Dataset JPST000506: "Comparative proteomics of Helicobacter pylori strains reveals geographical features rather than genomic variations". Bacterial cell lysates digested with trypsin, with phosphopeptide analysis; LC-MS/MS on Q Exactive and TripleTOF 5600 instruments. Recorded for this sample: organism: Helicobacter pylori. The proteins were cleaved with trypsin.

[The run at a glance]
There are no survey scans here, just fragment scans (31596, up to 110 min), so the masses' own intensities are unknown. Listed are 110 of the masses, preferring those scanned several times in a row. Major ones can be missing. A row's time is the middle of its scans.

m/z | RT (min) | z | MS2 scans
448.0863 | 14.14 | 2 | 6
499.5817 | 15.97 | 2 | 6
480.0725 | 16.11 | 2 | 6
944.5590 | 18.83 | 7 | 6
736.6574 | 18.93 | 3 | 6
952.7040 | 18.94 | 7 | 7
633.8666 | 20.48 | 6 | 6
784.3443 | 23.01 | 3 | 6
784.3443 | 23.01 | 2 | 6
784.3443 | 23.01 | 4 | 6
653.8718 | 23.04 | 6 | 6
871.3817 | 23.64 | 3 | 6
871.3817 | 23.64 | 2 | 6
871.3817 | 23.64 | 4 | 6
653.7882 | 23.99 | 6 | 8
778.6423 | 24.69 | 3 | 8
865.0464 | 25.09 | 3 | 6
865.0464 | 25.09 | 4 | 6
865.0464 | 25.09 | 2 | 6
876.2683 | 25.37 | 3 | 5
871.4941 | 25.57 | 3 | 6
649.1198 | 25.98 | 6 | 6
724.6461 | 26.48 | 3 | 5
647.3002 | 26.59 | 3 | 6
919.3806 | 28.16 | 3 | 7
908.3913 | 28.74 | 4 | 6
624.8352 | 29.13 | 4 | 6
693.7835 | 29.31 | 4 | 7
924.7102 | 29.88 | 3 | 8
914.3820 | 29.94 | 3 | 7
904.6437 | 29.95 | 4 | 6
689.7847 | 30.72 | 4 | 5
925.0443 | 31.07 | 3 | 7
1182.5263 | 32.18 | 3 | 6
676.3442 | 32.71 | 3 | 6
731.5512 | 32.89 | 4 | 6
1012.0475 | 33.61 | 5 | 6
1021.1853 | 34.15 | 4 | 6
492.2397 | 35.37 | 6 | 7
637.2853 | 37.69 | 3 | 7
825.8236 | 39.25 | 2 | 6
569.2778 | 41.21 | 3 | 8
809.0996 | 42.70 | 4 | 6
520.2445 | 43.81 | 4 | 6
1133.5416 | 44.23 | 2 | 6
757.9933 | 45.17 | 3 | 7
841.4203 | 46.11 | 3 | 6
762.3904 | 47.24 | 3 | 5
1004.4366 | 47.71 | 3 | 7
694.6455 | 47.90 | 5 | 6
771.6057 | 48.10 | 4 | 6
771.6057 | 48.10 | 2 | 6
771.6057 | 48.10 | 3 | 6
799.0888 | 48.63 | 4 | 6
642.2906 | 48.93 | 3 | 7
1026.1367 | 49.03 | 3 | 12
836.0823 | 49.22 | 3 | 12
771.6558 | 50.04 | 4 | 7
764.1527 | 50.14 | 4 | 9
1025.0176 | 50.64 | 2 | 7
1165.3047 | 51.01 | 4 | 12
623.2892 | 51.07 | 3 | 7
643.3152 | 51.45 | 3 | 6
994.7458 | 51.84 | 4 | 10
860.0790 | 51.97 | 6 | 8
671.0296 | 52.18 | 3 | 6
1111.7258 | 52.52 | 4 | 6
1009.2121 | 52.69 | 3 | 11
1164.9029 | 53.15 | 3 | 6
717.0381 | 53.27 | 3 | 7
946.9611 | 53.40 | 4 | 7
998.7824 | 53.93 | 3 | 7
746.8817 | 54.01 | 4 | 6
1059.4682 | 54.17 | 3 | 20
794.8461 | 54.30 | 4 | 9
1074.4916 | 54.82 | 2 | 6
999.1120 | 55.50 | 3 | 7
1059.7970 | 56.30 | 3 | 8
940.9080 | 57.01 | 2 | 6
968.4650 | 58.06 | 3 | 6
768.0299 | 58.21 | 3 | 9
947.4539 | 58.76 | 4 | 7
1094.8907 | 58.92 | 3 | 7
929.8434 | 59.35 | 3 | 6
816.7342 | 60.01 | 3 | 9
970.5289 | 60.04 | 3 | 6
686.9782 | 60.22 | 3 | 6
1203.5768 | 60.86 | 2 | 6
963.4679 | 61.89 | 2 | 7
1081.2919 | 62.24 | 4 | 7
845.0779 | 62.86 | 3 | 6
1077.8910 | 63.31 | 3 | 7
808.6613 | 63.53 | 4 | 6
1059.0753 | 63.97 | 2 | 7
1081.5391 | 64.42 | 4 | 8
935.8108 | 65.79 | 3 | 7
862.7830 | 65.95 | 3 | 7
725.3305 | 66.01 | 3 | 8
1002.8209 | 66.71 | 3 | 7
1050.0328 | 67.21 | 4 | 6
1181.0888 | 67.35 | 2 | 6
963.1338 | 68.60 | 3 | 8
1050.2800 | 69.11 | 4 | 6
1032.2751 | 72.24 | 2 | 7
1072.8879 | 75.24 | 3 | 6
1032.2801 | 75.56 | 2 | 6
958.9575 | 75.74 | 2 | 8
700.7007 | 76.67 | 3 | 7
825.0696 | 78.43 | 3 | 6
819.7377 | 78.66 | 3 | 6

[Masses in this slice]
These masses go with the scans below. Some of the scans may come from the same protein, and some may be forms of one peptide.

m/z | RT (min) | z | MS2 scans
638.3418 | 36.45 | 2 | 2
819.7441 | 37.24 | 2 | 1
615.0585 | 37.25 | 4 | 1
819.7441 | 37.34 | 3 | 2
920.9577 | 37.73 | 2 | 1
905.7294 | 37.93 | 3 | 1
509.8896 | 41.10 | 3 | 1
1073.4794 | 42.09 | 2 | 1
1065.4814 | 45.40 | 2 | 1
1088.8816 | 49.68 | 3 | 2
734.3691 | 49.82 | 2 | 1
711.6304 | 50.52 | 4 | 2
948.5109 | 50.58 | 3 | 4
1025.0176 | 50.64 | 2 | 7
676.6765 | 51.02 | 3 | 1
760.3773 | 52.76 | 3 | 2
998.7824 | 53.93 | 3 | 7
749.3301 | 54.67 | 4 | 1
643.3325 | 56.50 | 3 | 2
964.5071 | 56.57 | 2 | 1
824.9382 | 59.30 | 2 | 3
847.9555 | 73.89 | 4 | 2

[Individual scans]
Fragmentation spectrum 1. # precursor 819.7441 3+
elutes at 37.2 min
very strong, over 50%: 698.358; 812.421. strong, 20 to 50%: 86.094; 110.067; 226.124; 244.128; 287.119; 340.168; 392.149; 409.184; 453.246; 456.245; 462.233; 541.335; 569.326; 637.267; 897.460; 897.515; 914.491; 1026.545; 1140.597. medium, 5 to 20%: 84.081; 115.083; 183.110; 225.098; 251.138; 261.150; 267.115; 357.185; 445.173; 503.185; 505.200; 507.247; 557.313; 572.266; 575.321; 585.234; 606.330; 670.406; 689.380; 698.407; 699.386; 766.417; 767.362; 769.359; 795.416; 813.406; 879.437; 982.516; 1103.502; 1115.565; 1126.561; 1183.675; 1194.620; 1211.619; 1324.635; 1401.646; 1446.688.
Peak annotations:
* 261.150 = y(2)+ +NK
* 462.233 = y(4)+ +SN
* 575.321 = y(5)+ +L
* 689.380 = y(6)+ +N
* 914.491 = y(8)+ +PQ
* 1115.565 = y(10)+ +SN
* 456.245 = b(4)+
* 569.326 = b(5)+ +L
* 698.358 = b(6)+ +E
* 812.421 = b(7)+ +N
* 1026.545 = b(9)+ +LT
* 1140.597 = b(10)+ +N
* 1211.619 = b(11)+ +A
* 606.330 = b(11)++
* 244.128 = y(2)-NH3+
* 557.313 = y(5)-H2O+
* 897.460 = y(8)-NH3+
* 795.416 = b(7)-NH3+
* 1194.620 = b(11)-NH3+
* 1324.635 = b(12)-H2O+
* 541.335 = a(5)+
* 226.124 = internal-PQ
* 340.168 = internal-NPQ
* 357.185 = internal-NLE
* 84.081 = imm(K-NH3)
* 86.094 = imm(L/I)
Call: NRANLENLTNAMSNPQNLSNNK
Assignment confidence: uncertain, 50%
Competing matches: NRANIENLTNAMSNPQNLSNNK, uncertain, 50%
From: Sodium:calcium antiporter (BB468_04475, A0AB36S3F7)

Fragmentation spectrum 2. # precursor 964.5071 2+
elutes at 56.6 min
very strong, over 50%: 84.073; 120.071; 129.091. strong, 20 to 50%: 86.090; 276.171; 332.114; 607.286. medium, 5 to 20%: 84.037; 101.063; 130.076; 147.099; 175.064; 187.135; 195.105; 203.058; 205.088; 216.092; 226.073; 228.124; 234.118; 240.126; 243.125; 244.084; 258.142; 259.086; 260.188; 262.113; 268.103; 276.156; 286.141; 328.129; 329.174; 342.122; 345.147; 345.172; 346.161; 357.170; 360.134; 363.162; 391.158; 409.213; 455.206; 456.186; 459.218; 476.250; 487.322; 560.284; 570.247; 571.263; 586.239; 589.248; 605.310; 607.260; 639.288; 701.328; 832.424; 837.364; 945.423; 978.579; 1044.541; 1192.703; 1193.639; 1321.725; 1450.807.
Peak annotations:
* 260.188 = y(2)+ +LK
* 487.322 = y(4)+ +NL
* 1192.703 = y(10)+
* 1321.725 = y(11)+ +E
* 607.260 = b(5)+
* 837.364 = b(7)+ +ET
* 832.424 = y(7)-NH3+
* 332.114 = b(3)-H2O+
* 589.248 = b(5)-H2O+
Call: DSFKEETLENFTNLLK
Assignment confidence: probable, 90%
From: Pyridine nucleotide-disulfide oxidoreductase (B0X41_06280, A0AB36KC76)

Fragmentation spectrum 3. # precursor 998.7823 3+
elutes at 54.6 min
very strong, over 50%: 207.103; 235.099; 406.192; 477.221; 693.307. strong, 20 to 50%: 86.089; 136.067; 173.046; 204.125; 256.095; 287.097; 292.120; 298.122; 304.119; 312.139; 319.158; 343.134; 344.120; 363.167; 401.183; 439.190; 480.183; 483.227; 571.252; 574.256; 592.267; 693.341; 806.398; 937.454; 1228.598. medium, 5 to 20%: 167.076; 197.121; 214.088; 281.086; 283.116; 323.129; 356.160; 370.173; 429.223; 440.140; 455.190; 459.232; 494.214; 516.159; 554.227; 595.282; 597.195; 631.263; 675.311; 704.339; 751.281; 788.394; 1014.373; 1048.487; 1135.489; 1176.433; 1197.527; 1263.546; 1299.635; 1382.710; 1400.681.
Peak annotations:
* 319.158 = y(3)+ +DGK
* 406.192 = y(4)+ +S
* 477.221 = y(5)+ +A
* 592.267 = y(6)+ +D
* 693.307 = y(7)+ +T
* 806.398 = y(8)+ +L
* 235.099 = b(2)+ +SF
* 459.232 = y(5)-H2O+
* 574.256 = y(6)-H2O+
* 675.311 = y(7)-H2O+
* 788.394 = y(8)-H2O+
* 304.119 = b(3)-H2O+
* 343.134 = internal-GNNG
* 363.167 = internal-AYQ
Call: SFSSSGNNGGNGNGNINTAYQM[Oxidation]LTDASDGK
Assignment confidence: uncertain, 60%
From: a variant or close relative of Outer membrane protein (BB432_06230, A0AAX0RK04), if the peptide is right

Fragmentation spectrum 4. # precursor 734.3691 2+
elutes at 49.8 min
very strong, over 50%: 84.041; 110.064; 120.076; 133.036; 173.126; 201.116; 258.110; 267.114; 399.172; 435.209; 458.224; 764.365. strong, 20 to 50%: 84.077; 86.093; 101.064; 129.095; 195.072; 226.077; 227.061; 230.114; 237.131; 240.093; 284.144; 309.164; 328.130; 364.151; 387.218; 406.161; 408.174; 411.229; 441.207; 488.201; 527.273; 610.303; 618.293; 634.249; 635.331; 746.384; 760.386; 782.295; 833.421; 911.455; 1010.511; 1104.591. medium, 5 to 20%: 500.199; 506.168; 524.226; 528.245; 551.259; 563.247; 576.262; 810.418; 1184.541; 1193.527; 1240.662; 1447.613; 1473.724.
Peak annotations:
* 435.209 = y(3)+ +C[Carbamidomethyl]QK
* 635.331 = y(5)+ +SL
* 764.365 = y(6)+ +E
* 911.455 = y(7)+ +F
* 1010.511 = y(8)+ +V
* 201.116 = b(2)+ +SI
* 458.224 = b(4)+ +QE
* 833.421 = b(7)+ +VFE
* 1193.527 = b(10)+ +SLC[Carbamidomethyl]
* 618.293 = y(5)-NH3+
* 746.384 = y(6)-H2O+
* 441.207 = b(4)-NH3+
* 173.126 = a(2)+
* 364.151 = internal-FES
Call: SIQEVFESLC[Carbamidomethyl]QK
Assignment confidence: secure, 99%
From: a variant or close relative of D-lactate dehydrogenase (cytochrome) (B0X41_07785, A0AB36KB91)

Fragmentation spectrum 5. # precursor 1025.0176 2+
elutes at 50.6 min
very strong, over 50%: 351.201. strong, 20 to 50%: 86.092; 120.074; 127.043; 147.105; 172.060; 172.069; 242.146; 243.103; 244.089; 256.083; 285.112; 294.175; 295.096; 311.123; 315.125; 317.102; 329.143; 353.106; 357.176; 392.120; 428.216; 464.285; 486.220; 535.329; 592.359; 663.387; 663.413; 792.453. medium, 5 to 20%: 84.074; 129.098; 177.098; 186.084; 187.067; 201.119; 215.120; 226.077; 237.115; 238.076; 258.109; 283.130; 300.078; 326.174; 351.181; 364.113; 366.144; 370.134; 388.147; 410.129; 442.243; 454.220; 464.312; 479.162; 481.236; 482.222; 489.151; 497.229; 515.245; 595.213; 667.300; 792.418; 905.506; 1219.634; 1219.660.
Peak annotations:
* 294.175 = y(2)+ +FK
* 351.201 = y(3)+ +G
* 464.285 = y(4)+ +I
* 535.329 = y(5)+ +A
* 592.359 = y(6)+ +G
* 663.387 = y(7)+ +A
* 792.418 = y(8)+ +E
* 905.506 = y(9)+ +I
* 1219.634 = y(12)+ +ADQ
* 172.069 = b(2)+ +GN
* 243.103 = b(3)+ +A
* 129.098 = y(1)-H2O+
* 226.077 = b(3)-NH3+
* 215.120 = a(3)+
* 242.146 = internal-GAI
* 258.109 = internal-EAG
* 315.125 = internal-ADQ
* 317.102 = internal-SND
* 329.143 = internal-EAGA
* 357.176 = internal-DQI
* 388.147 = internal-ASND
* 428.216 = internal-LADQ
* 486.220 = internal-DQIE
Call: GNASNDASLADQIEAGAIGFK
Assignment confidence: secure, 99%
From: Urease subunit beta (ureB, P69996)

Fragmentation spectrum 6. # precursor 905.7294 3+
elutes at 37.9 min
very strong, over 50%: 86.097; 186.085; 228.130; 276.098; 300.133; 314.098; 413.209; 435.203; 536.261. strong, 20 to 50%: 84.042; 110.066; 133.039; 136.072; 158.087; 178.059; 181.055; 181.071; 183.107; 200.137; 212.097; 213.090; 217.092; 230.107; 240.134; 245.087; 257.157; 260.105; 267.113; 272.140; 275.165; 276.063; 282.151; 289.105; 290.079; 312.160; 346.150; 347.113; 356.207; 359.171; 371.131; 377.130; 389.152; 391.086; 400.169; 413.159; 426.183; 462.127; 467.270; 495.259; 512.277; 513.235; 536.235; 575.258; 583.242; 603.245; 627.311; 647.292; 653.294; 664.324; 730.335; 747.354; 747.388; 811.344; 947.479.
Peak annotations:
* 275.165 = y(2)+ +QK
* 435.203 = y(3)+ +C[Carbamidomethyl]
* 536.261 = y(4)+ +T
* 664.324 = y(5)+ +Q
* 811.344 = y(6)+ +M[Oxidation]
* 186.085 = b(2)+ +NA
* 300.133 = b(3)+ +N
* 413.209 = b(4)+ +L
* 512.277 = b(5)+ +V
* 627.311 = b(6)+ +D
* 257.157 = y(2)-H2O+
* 260.105 = y(4)-NH3++
* 647.292 = y(5)-NH3+
* 747.354 = y(6)-CH4SO+
* 495.259 = b(5)-NH3+
* 158.087 = a(2)+
* 272.140 = a(3)+
* 359.171 = internal-C[Carbamidomethyl]VV
* 389.152 = internal-EC[Carbamidomethyl]V
* 391.086 = internal-C[Carbamidomethyl]DD
* 462.127 = internal-AC[Carbamidomethyl]DD
* 84.042 = imm(E-H2O)
* 86.097 = imm(L/I)
Call: NANLVDEC[Carbamidomethyl]VVAC[Carbamidomethyl]DDESIM[Oxidation]QTC[Carbamidomethyl]QK
Assignment confidence: probable, 90%
From: 3-deoxy-manno-octulosonate cytidylyltransferase (kdsB, A0AAE5NZQ8)

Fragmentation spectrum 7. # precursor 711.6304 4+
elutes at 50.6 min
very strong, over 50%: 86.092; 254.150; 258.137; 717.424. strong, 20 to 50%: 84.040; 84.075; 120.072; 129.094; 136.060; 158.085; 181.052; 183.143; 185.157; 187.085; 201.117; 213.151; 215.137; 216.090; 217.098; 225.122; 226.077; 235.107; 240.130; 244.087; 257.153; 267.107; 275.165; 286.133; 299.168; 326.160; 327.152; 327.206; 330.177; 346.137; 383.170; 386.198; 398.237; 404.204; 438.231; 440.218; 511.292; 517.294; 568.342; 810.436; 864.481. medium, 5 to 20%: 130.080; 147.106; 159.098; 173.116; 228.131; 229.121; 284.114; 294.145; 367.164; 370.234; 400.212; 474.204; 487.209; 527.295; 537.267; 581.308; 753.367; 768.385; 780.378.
Peak annotations:
* 147.106 = y(1)+ +K
* 275.165 = y(2)+ +Q
* 404.204 = y(3)+ +E
* 517.294 = y(4)+ +I
* 717.424 = y(6)+ +SL
* 864.481 = y(7)+ +F
* 213.151 = b(2)+ +VL
* 327.206 = b(3)+ +N
* 398.237 = b(4)+ +A
* 568.342 = b(6)+ +LG
* 130.080 = y(1)-NH3+
* 258.137 = y(2)-NH3+
* 386.198 = y(3)-H2O+
* 185.157 = a(2)+
* 286.133 = internal-IDG
* 299.168 = internal-LNA
* 511.292 = internal-PIDGK
Call: VLNALGEPIDGKGEIETNEFSLIEQK
Assignment confidence: probable, 90%
From: ATP synthase subunit alpha (atpA, P55987)

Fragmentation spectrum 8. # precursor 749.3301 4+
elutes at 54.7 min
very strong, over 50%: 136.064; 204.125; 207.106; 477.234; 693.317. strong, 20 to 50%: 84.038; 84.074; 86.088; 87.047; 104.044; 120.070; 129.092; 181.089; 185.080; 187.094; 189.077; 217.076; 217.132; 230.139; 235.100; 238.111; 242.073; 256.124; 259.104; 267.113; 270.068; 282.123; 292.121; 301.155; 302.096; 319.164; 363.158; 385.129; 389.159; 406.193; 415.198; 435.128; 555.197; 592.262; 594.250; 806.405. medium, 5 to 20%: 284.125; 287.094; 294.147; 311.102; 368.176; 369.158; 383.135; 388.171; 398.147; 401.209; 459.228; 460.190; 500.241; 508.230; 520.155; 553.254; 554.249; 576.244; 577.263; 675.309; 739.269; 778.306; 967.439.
Peak annotations:
* 319.164 = y(3)+ +DGK
* 406.193 = y(4)+ +S
* 477.234 = y(5)+ +A
* 592.262 = y(6)+ +D
* 693.317 = y(7)+ +T
* 806.405 = y(8)+ +L
* 235.100 = b(2)+ +SF
* 301.155 = y(3)-H2O+
* 388.171 = y(4)-H2O+
* 389.159 = y(4)-NH3+
* 459.228 = y(5)-H2O+
* 460.190 = y(5)-NH3+
* 675.309 = y(7)-H2O+
* 207.106 = a(2)+
* 294.147 = a(3)+
* 259.104 = internal-SGN
* 401.209 = internal-LTDA
Call: SFSSSGNNGGNGNGNINTAYQM[Oxidation]LTDASDGK
Assignment confidence: uncertain, 60%
From: a variant or close relative of Outer membrane protein (BB432_06230, A0AAX0RK04), if the peptide is right

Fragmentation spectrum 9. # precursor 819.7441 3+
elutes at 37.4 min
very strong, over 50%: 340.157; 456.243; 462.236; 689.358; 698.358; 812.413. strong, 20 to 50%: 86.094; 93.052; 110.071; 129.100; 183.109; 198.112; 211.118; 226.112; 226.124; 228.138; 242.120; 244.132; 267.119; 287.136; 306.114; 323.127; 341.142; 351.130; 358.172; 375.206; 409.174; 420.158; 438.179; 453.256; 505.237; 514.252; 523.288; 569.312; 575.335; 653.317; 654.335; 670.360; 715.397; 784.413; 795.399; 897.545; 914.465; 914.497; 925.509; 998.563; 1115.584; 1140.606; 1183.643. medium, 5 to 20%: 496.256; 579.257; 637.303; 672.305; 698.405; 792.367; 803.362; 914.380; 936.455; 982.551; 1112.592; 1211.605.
Peak annotations:
* 375.206 = y(3)+ +NNK
* 462.236 = y(4)+ +S
* 575.335 = y(5)+ +L
* 689.358 = y(6)+ +N
* 914.465 = y(8)+ +PQ
* 1115.584 = y(10)+ +SN
* 456.243 = b(4)+
* 569.312 = b(5)+ +L
* 698.358 = b(6)+ +E
* 812.413 = b(7)+ +N
* 925.509 = b(8)+ +L
* 1140.606 = b(10)+ +TN
* 1211.605 = b(11)+ +A
* 244.132 = y(2)-NH3+
* 358.172 = y(3)-NH3+
* 672.305 = y(6)-NH3+
* 936.455 = y(17)-NH3++
* 795.399 = b(7)-NH3+
* 505.237 = b(9)-NH3++
* 784.413 = a(7)+
* 1112.592 = a(10)+
* 1183.643 = a(11)+
* 287.136 = internal-TNA
* 453.256 = internal-PQNL
* 654.335 = internal-PQNLSN
* 86.094 = imm(L/I)
Call: NRANLENLTNAMSNPQNLSNNK
Assignment confidence: uncertain, 50%
Competing matches: NRANIENLTNAMSNPQNLSNNK, uncertain, 50%
From: Sodium:calcium antiporter (BB468_04475, A0AB36S3F7)

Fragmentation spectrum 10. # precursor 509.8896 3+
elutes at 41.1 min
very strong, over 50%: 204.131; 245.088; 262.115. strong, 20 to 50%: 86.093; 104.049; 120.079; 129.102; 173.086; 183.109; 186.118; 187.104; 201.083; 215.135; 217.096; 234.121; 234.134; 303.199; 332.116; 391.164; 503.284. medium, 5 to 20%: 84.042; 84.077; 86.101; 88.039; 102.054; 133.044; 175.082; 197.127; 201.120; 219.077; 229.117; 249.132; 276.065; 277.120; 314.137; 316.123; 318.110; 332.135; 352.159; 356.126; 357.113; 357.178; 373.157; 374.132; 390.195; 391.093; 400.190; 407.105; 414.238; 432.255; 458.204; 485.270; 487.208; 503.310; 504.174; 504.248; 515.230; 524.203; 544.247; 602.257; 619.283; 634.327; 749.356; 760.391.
Peak annotations:
* 204.131 = y(2)+ +GK
* 303.199 = y(3)+ +V
* 432.255 = y(4)+ +E
* 503.284 = y(5)+ +A
* 634.327 = y(6)+ +M
* 749.356 = y(7)+ +D
* 262.115 = b(2)+ +NF
* 391.164 = b(3)+ +E
* 504.248 = b(4)+ +L
* 619.283 = b(5)+ +D
* 129.102 = y(1)-H2O+
* 187.104 = y(2)-NH3+
* 414.238 = y(4)-H2O+
* 485.270 = y(5)-H2O+
* 245.088 = b(2)-NH3+
* 373.157 = b(3)-H2O+
* 374.132 = b(3)-NH3+
* 487.208 = b(4)-NH3+
* 602.257 = b(5)-NH3+
* 234.121 = a(2)+
* 229.117 = internal-LD
* 276.065 = internal-DC[Carbamidomethyl]
* 277.120 = internal-FE
* 318.110 = internal-DMA
* 332.135 = internal-MAE
* 357.178 = internal-AEVG
* 391.093 = internal-DC[Carbamidomethyl]D
* 407.105 = internal-C[Carbamidomethyl]DM
* 504.174 = internal-LDC[Carbamidomethyl]D
* 84.042 = imm(E-H2O)
* 88.039 = imm(D)
* 102.054 = imm(E)
* 120.079 = imm(F)
* 133.044 = imm(C(cam))
Call: NFELDC[Carbamidomethyl]DMAEVGK
Assignment confidence: secure, 99%
From: ATP synthase subunit alpha (atpA, P55987)

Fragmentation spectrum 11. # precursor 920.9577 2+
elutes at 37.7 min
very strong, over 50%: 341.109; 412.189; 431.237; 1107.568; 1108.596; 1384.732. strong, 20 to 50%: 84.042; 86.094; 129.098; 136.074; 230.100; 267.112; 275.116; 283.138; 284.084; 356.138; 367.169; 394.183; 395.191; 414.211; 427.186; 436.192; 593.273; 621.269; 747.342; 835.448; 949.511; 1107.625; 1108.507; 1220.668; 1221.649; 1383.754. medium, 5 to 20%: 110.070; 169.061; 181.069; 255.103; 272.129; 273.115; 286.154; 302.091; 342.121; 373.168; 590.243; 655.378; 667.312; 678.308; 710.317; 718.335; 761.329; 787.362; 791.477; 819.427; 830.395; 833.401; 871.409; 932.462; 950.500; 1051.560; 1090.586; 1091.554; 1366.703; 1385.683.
Peak annotations:
* 431.237 = y(4)+
* 835.448 = y(7)+ +YQL
* 949.511 = y(8)+ +N
* 1107.568 = y(10)+ +GT
* 1220.668 = y(11)+ +I
* 1383.754 = y(12)+ +Y
* 302.091 = b(3)+ +EGD
* 621.269 = b(6)+ +GVY
* 414.211 = y(4)-NH3+
* 655.378 = y(6)-NH3+
* 932.462 = y(8)-NH3+
* 1090.586 = y(10)-NH3+
* 1366.703 = y(12)-NH3+
* 819.427 = y(15)-NH3++
* 169.061 = b(2)-H2O+
* 284.084 = b(3)-H2O+
* 341.109 = b(4)-H2O+
* 593.273 = a(6)+
* 272.129 = internal-DGV
* 436.192 = internal-GTNY
* 86.094 = imm(L/I)
* 136.074 = imm(Y)
* 950.500 = y(8)+ isotope
Call: EGDGVYIGTNYQLGQAR
Assignment confidence: probable, 90%
From: Hop family outer membrane protein HopE (hopE, A0A0L0Q522)

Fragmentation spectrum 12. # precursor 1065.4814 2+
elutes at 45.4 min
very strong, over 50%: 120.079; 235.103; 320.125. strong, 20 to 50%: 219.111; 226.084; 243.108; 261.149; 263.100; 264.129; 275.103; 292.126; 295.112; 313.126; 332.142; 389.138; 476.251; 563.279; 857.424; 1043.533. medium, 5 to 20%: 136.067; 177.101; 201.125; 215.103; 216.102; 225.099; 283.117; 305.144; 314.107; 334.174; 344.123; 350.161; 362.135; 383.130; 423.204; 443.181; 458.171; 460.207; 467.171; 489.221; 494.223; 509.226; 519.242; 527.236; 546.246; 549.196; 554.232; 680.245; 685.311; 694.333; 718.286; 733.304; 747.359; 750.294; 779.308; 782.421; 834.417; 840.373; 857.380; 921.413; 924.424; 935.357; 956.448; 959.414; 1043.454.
Peak annotations:
* 261.149 = y(2)+ +NK
* 476.251 = y(4)+ +SQ
* 563.279 = y(5)+ +S
* 694.333 = y(6)+ +M
* 857.380 = y(7)+ +Y
* 956.448 = y(8)+ +V
* 1043.454 = y(9)+ +S
* 263.100 = b(2)+ +DF
* 320.125 = b(3)+ +G
* 554.232 = b(5)+ +FS
* 959.414 = b(8)+ +NQY
* 546.246 = y(5)-NH3+
* 840.373 = y(7)-NH3+
* 779.308 = b(7)-NH3+
* 235.103 = a(2)+
* 292.126 = a(3)+
* 120.079 = imm(F)
Call: DFGFSNQYQSVYMSSQNK
Assignment confidence: secure, 99%
From: TonB-dependent receptor family protein (F7218_04630, A0A7K1P0Z6)

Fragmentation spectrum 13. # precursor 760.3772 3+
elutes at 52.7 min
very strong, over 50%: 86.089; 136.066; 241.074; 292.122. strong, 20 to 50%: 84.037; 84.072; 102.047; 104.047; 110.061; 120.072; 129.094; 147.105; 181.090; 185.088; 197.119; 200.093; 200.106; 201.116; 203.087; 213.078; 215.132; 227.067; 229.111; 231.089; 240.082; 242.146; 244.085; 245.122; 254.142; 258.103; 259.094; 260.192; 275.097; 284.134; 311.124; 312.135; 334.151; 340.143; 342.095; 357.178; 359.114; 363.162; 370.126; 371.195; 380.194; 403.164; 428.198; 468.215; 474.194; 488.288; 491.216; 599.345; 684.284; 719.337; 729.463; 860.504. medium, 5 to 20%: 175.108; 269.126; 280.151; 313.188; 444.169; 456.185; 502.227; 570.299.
Peak annotations:
* 260.192 = y(2)+ +LK
* 488.288 = y(4)+ +EV
* 729.463 = y(6)+ +IQ
* 860.504 = y(7)+ +M
* 292.122 = b(2)+ +YQ
* 363.162 = b(3)+ +A
* 491.216 = b(4)+ +Q
* 719.337 = b(6)+ +ID
* 599.345 = y(5)-NH3+
* 275.097 = b(2)-NH3+
* 474.194 = b(4)-NH3+
Call: YQAQIDQDAQEEMIQEVLK
Assignment confidence: probable, 90%
From: a variant or close relative of Trigger factor (tig, P56420)

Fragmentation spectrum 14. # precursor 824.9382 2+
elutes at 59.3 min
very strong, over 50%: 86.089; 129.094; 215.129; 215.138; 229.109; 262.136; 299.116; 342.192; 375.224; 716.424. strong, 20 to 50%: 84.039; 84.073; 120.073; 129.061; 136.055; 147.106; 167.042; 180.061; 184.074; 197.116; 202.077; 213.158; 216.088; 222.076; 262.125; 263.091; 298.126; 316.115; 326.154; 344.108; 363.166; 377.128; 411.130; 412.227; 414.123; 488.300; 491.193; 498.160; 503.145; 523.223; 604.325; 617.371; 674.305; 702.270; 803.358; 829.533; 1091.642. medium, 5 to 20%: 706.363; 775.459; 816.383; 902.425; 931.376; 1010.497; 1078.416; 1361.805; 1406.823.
Peak annotations:
* 262.136 = y(2)+ +DK
* 375.224 = y(3)+ +L
* 488.300 = y(4)+ +I
* 617.371 = y(5)+ +E
* 716.424 = y(6)+ +V
* 829.533 = y(7)+ +L
* 215.138 = a(2)+
* 816.383 = p-NH3++
Call: EISNNDFLVEILDK
Assignment confidence: probable, 90%
From: UDP-glucose 4-epimerase (AM496_02940, A0ABD4B601)

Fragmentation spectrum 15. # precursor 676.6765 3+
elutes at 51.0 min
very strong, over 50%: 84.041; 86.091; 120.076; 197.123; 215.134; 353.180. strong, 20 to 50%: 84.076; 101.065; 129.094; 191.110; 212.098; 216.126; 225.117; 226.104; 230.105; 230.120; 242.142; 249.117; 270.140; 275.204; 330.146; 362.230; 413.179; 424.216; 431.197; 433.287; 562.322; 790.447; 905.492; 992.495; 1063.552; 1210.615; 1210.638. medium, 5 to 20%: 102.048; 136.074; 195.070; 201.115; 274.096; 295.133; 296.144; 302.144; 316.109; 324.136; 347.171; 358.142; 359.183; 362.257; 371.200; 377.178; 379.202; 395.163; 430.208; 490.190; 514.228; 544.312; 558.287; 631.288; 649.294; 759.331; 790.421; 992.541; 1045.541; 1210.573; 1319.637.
Peak annotations:
* 275.204 = y(2)+ +KK
* 362.230 = y(3)+ +S
* 433.287 = y(4)+ +A
* 562.322 = y(5)+ +E
* 790.421 = y(7)+ +LD
* 905.492 = y(8)+ +D
* 992.495 = y(9)+ +S
* 1063.552 = y(10)+ +A
* 1210.615 = y(11)+ +F
* 371.200 = b(3)+ +ELQ
* 544.312 = y(5)-H2O+
* 1045.541 = y(10)-H2O+
* 225.117 = b(2)-H2O+
* 353.180 = b(3)-H2O+
* 424.216 = b(4)-H2O+
* 215.134 = a(2)+
* 347.171 = internal-QAF
Call: ELQAFTQFASDLDEASKK
Assignment confidence: secure, 99%
From: ATP synthase subunit alpha (atpA, P55987)

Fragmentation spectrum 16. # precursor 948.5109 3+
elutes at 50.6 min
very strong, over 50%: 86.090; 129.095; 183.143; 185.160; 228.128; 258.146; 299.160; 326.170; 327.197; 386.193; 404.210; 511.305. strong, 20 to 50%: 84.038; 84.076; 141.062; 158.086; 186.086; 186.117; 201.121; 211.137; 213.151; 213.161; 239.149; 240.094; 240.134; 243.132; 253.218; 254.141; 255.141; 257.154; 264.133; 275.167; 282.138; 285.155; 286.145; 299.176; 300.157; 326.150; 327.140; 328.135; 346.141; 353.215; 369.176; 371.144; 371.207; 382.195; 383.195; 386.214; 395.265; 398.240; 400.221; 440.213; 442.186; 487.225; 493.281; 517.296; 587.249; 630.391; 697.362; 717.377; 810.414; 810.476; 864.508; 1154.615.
Same neutral mass as scan 7, in a different charge state and at about the same time. The peaks in common include that scan's b(3)+, b(4)+, y(2)+, y(3)+ and y(4)+.
Peak annotations:
* 275.167 = y(2)+ +QK
* 404.210 = y(3)+ +E
* 517.296 = y(4)+ +I
* 630.391 = y(5)+ +L
* 864.508 = y(7)+ +FS
* 213.161 = b(2)+ +VL
* 327.197 = b(3)+ +N
* 398.240 = b(4)+ +A
* 511.305 = b(5)+ +L
* 697.362 = b(7)+ +GE
* 258.146 = y(2)-NH3+
* 386.214 = y(3)-H2O+
* 717.377 = y(12)-NH3++
* 810.414 = y(14)-NH3++
* 185.160 = a(2)+
* 282.138 = internal-LGE-H2O
* 300.157 = internal-LGE
* 326.170 = internal-PID
* 383.195 = internal-PIDG
Call: VLNALGEPIDGKGEIETNEFSLIEQK
Assignment confidence: probable, 90%
From: ATP synthase subunit alpha (atpA, P55987)

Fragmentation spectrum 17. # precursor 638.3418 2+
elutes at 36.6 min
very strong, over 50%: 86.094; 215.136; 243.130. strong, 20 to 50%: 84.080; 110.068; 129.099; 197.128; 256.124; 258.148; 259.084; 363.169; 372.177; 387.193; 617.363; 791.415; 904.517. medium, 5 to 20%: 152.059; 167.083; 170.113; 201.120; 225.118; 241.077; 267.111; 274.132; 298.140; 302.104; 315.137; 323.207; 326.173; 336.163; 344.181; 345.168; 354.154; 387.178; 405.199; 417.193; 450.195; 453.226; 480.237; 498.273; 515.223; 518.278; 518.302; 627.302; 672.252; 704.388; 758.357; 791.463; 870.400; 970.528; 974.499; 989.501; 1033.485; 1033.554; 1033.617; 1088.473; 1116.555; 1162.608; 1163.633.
Peak annotations:
* 405.199 = y(3)+ +EEK
* 518.278 = y(4)+ +I
* 617.363 = y(5)+ +V
* 704.388 = y(6)+ +S
* 791.415 = y(7)+ +S
* 904.517 = y(8)+ +I
* 1033.554 = y(9)+ +E
* 1162.608 = y(10)+ +E
* 243.130 = b(2)+ +LE
* 372.177 = b(3)+ +E
* 129.099 = y(1)-H2O+
* 258.148 = y(2)-H2O+
* 387.193 = y(3)-H2O+
* 225.118 = b(2)-H2O+
* 354.154 = b(3)-H2O+
* 215.136 = a(2)+
* 344.181 = a(3)+
* 201.120 = internal-IS
* 417.193 = internal-EISS
* 84.080 = imm(K-NH3)
* 86.094 = imm(L/I)
Call: LEEISSVIEEK
Assignment confidence: secure, 99%
From: ATP synthase subunit alpha (atpA, P55987)

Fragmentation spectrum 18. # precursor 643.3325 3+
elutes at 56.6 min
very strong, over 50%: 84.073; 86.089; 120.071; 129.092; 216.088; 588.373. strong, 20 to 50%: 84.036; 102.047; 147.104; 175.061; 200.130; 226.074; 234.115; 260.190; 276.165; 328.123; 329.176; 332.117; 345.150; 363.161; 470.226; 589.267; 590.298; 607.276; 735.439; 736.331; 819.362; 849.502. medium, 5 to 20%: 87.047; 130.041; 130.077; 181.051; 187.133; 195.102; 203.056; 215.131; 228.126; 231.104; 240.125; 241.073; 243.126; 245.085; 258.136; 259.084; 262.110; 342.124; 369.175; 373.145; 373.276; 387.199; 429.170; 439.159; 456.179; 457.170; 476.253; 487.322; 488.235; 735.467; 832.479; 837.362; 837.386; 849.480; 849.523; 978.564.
The same neutral mass as scan 2, in a different charge state and at about the same time. The peaks in common include that scan's b(7)+, y(2)+ and y(4)+.
Peak annotations:
* 260.190 = y(2)+ +LK
* 373.276 = y(3)+ +L
* 487.322 = y(4)+ +N
* 588.373 = y(5)+ +T
* 735.439 = y(6)+ +F
* 849.480 = y(7)+ +N
* 607.276 = b(5)+
* 736.331 = b(6)+ +E
* 837.362 = b(7)+ +T
* 832.479 = y(7)-NH3+
* 332.117 = b(3)-H2O+
* 231.104 = b(4)-NH3++
* 589.267 = b(5)-H2O+
* 819.362 = b(7)-H2O+
* 329.176 = internal-TNL
* 345.150 = internal-NFT-H2O
* 363.161 = internal-NFT
* 476.253 = internal-FTNL
* 488.235 = internal-KEET
Call: DSFKEETLENFTNLLK
Assignment confidence: secure, 99%
From: Pyridine nucleotide-disulfide oxidoreductase (B0X41_06280, A0AB36KC76)

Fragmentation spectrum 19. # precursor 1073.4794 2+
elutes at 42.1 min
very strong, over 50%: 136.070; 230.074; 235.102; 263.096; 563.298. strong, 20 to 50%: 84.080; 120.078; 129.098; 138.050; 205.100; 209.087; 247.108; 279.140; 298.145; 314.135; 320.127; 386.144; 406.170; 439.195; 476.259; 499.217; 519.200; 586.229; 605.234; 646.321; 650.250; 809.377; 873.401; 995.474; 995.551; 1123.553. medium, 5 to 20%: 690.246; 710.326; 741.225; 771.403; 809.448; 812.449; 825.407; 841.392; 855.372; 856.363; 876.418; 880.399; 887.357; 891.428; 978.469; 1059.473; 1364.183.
Compared with scan 12, this peptide measures about 16.00 Da heavier. Recurring here: scan 12's b(2)+, b(3)+ and y(4)+. Moved by the same mass: scan 12's y(6)+ to 710.326, y(9)+ to 1059.473.
Peak annotations:
* 476.259 = y(4)+
* 563.298 = y(5)+ +S
* 710.326 = y(6)+ +M[Oxidation]
* 873.401 = y(7)+ +Y
* 1059.473 = y(9)+ +SV
* 263.096 = b(2)+ +DF
* 320.127 = b(3)+ +G
* 646.321 = y(6)-CH4SO+
* 855.372 = y(7)-H2O+
* 856.363 = y(7)-NH3+
* 1123.553 = y(10)-CH4SO+
* 650.250 = b(6)-H2O+
* 235.102 = a(2)+
* 84.080 = imm(K-NH3)
* 120.078 = imm(F)
Call: DFGFSNQYQSVYM[Oxidation]SSQNK
Assignment confidence: probable, 90%
From: TonB-dependent receptor family protein (F7218_04630, A0A7K1P0Z6)

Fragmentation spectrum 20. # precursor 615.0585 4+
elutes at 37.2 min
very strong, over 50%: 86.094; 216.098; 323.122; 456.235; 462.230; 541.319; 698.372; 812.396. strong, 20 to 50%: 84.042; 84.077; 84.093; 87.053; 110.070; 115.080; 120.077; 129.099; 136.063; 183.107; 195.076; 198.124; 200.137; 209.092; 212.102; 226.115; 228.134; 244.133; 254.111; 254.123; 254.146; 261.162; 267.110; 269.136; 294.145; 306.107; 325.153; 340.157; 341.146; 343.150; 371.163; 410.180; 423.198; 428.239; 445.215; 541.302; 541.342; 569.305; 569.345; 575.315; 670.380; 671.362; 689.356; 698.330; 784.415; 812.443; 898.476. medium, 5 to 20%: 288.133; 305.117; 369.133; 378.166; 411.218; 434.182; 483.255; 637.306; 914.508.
Peak annotations:
* 261.162 = y(2)+ +NK
* 462.230 = y(4)+ +SN
* 575.315 = y(5)+ +L
* 689.356 = y(6)+ +N
* 456.235 = b(4)+
* 569.305 = b(5)+ +L
* 698.372 = b(6)+ +E
* 812.396 = b(7)+ +N
* 244.133 = y(2)-NH3+
* 445.215 = y(4)-NH3+
* 671.362 = y(6)-H2O+
* 254.123 = b(2)-NH3+
* 325.153 = b(3)-NH3+
* 87.053 = a(1)+
* 428.239 = a(4)+
* 541.319 = a(5)+
* 784.415 = a(7)+
* 340.157 = internal-NPQ
* 84.042 = imm(E-H2O)
* 86.094 = imm(L/I)
Call: NRANLENLTNAMSNPQNLSNNK
Assignment confidence: uncertain, 45%
Competing matches: NRANIENLTNAMSNPQNLSNNK, uncertain, 45%
From: Sodium:calcium antiporter (BB468_04475, A0AB36S3F7)

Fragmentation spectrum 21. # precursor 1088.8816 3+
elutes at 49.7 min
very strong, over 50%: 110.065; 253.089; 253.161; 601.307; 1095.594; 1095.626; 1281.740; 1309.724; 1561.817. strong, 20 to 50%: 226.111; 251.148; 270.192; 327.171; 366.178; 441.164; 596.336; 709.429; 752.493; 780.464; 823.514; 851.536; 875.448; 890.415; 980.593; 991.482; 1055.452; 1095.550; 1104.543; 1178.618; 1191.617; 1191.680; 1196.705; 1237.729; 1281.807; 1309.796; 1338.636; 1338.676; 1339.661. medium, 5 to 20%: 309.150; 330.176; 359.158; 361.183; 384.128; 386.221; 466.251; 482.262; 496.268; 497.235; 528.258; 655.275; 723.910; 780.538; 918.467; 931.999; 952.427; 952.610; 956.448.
Peak annotations:
* 1055.452 = y(10)+
* 270.192 = b(2)+ +IR
* 596.336 = b(5)+ +PQT
* 709.429 = b(6)+ +I
* 780.464 = b(7)+ +A
* 851.536 = b(8)+ +A
* 980.593 = b(9)+ +E
* 1095.594 = b(10)+ +D
* 1309.724 = b(12)+ +TL
* 723.910 = b(13)++ +H
* 1561.817 = b(14)+ +D
* 875.448 = b(16)++ +MG
* 931.999 = b(17)++ +I
* 386.221 = y(4)-CH4SO+
* 601.307 = y(6)-CH4SO+
* 890.415 = y(9)-CH4SO+
* 1104.543 = y(11)-CH4SO+
* 1338.636 = y(13)-CH4SO+
* 253.161 = b(2)-NH3+
* 482.262 = b(9)-NH3++
* 1178.618 = b(11)-H2O+
* 752.493 = a(7)+
* 823.514 = a(8)+
* 1281.740 = a(12)+
* 327.171 = internal-PQT
* 366.178 = internal-LHD
* 441.164 = internal-HDMG
* 1339.661 = y(13)-CH4SO+ isotope
Call: IRPQTIAAEDTLHDMGIFSITSSDSQAM[Oxidation]GR
Assignment confidence: probable, 90%
From: Urease subunit beta (ureB, P69996)

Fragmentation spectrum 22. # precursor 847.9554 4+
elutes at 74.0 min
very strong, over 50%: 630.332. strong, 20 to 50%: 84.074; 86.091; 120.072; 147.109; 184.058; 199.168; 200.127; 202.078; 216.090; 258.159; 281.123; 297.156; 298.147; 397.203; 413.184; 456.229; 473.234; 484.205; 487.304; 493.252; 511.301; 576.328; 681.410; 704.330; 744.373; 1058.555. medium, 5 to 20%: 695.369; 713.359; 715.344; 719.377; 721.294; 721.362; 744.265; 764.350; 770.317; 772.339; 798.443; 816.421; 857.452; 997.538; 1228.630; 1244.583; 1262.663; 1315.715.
Peak annotations:
* 147.109 = y(1)+ +K
* 630.332 = y(6)+
* 857.452 = y(8)+ +LN
* 1058.555 = y(10)+ +NS
* 1228.630 = y(12)+ +AV
* 744.373 = b(7)+
* 511.301 = b(5)-H2O+
* 1244.583 = b(12)-H2O+
* 413.184 = internal-NPSN
Call: LLSNTQSAFDQGIALSSNIISAVNSLNPSNNAK
Assignment confidence: uncertain, 60%
From: a variant or close relative of Outer membrane protein (BB432_06230, A0AAX0RK04), if the peptide is right

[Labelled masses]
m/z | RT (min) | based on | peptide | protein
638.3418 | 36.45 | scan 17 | LEEISSVIEEK | atpA
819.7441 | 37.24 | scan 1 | NRANLENLTNAMSNPQNLSNNK (I or L uncertain) | Sodium:calcium antiporter (A0AB36S3F7)
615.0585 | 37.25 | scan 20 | NRANLENLTNAMSNPQNLSNNK (I or L uncertain) | Sodium:calcium antiporter (A0AB36S3F7)
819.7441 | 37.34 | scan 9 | NRANLENLTNAMSNPQNLSNNK (I or L uncertain) | Sodium:calcium antiporter (A0AB36S3F7)
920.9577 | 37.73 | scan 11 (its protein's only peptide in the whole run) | EGDGVYIGTNYQLGQAR | hopE (rests on one peptide)
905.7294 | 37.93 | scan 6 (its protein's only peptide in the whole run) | NANLVDEC[Carbamidomethyl]VVAC[Carbamidomethyl]DDESIM[Oxidation]QTC[Carbamidomethyl]QK | kdsB (rests on one peptide)
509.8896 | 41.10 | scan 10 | NFELDC[Carbamidomethyl]DMAEVGK | atpA
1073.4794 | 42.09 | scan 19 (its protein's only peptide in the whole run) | DFGFSNQYQSVYM[Oxidation]SSQNK | TonB-dependent receptor family protein (A0A7K1P0Z6) (rests on one peptide)
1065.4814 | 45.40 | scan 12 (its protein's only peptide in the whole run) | DFGFSNQYQSVYMSSQNK | TonB-dependent receptor family protein (A0A7K1P0Z6) (rests on one peptide)
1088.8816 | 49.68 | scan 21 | IRPQTIAAEDTLHDMGIFSITSSDSQAM[Oxidation]GR | ureB
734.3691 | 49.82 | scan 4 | SIQEVFESLC[Carbamidomethyl]QK | a variant or close relative of D-lactate dehydrogenase (cytochrome) (A0AB36KB91)
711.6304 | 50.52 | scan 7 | VLNALGEPIDGKGEIETNEFSLIEQK | atpA
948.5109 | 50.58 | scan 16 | VLNALGEPIDGKGEIETNEFSLIEQK | atpA
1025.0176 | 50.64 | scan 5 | GNASNDASLADQIEAGAIGFK | ureB
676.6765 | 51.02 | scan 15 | ELQAFTQFASDLDEASKK | atpA
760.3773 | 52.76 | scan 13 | YQAQIDQDAQEEMIQEVLK | a variant or close relative of tig
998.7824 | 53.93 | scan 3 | SFSSSGNNGGNGNGNINTAYQM[Oxidation]LTDASDGK (uncertain) | a variant or close relative of Outer membrane protein (A0AAX0RK04), if the peptide is right
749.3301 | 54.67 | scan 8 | SFSSSGNNGGNGNGNINTAYQM[Oxidation]LTDASDGK (uncertain) | a variant or close relative of Outer membrane protein (A0AAX0RK04), if the peptide is right
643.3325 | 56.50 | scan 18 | DSFKEETLENFTNLLK | Pyridine nucleotide-disulfide oxidoreductase (A0AB36KC76)
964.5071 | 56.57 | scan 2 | DSFKEETLENFTNLLK | Pyridine nucleotide-disulfide oxidoreductase (A0AB36KC76)
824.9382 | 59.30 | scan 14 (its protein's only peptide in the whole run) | EISNNDFLVEILDK | UDP-glucose 4-epimerase (A0ABD4B601) (rests on one peptide)
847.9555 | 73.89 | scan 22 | LLSNTQSAFDQGIALSSNIISAVNSLNPSNNAK (uncertain) | a variant or close relative of Outer membrane protein (A0AAX0RK04), if the peptide is right

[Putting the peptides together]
- Scans 5 and 21: 2 peptides of Urease subunit beta (ureB, P69996). These scans cover residues 199-219 and 339-368 of its 569 residues.
- Scans 7, 10, 15, 16 and 17: 4 peptides of ATP synthase subunit alpha (atpA, P55987). These scans cover residues 6-16, 19-31, 108-133 and 392-409 of its 503 residues.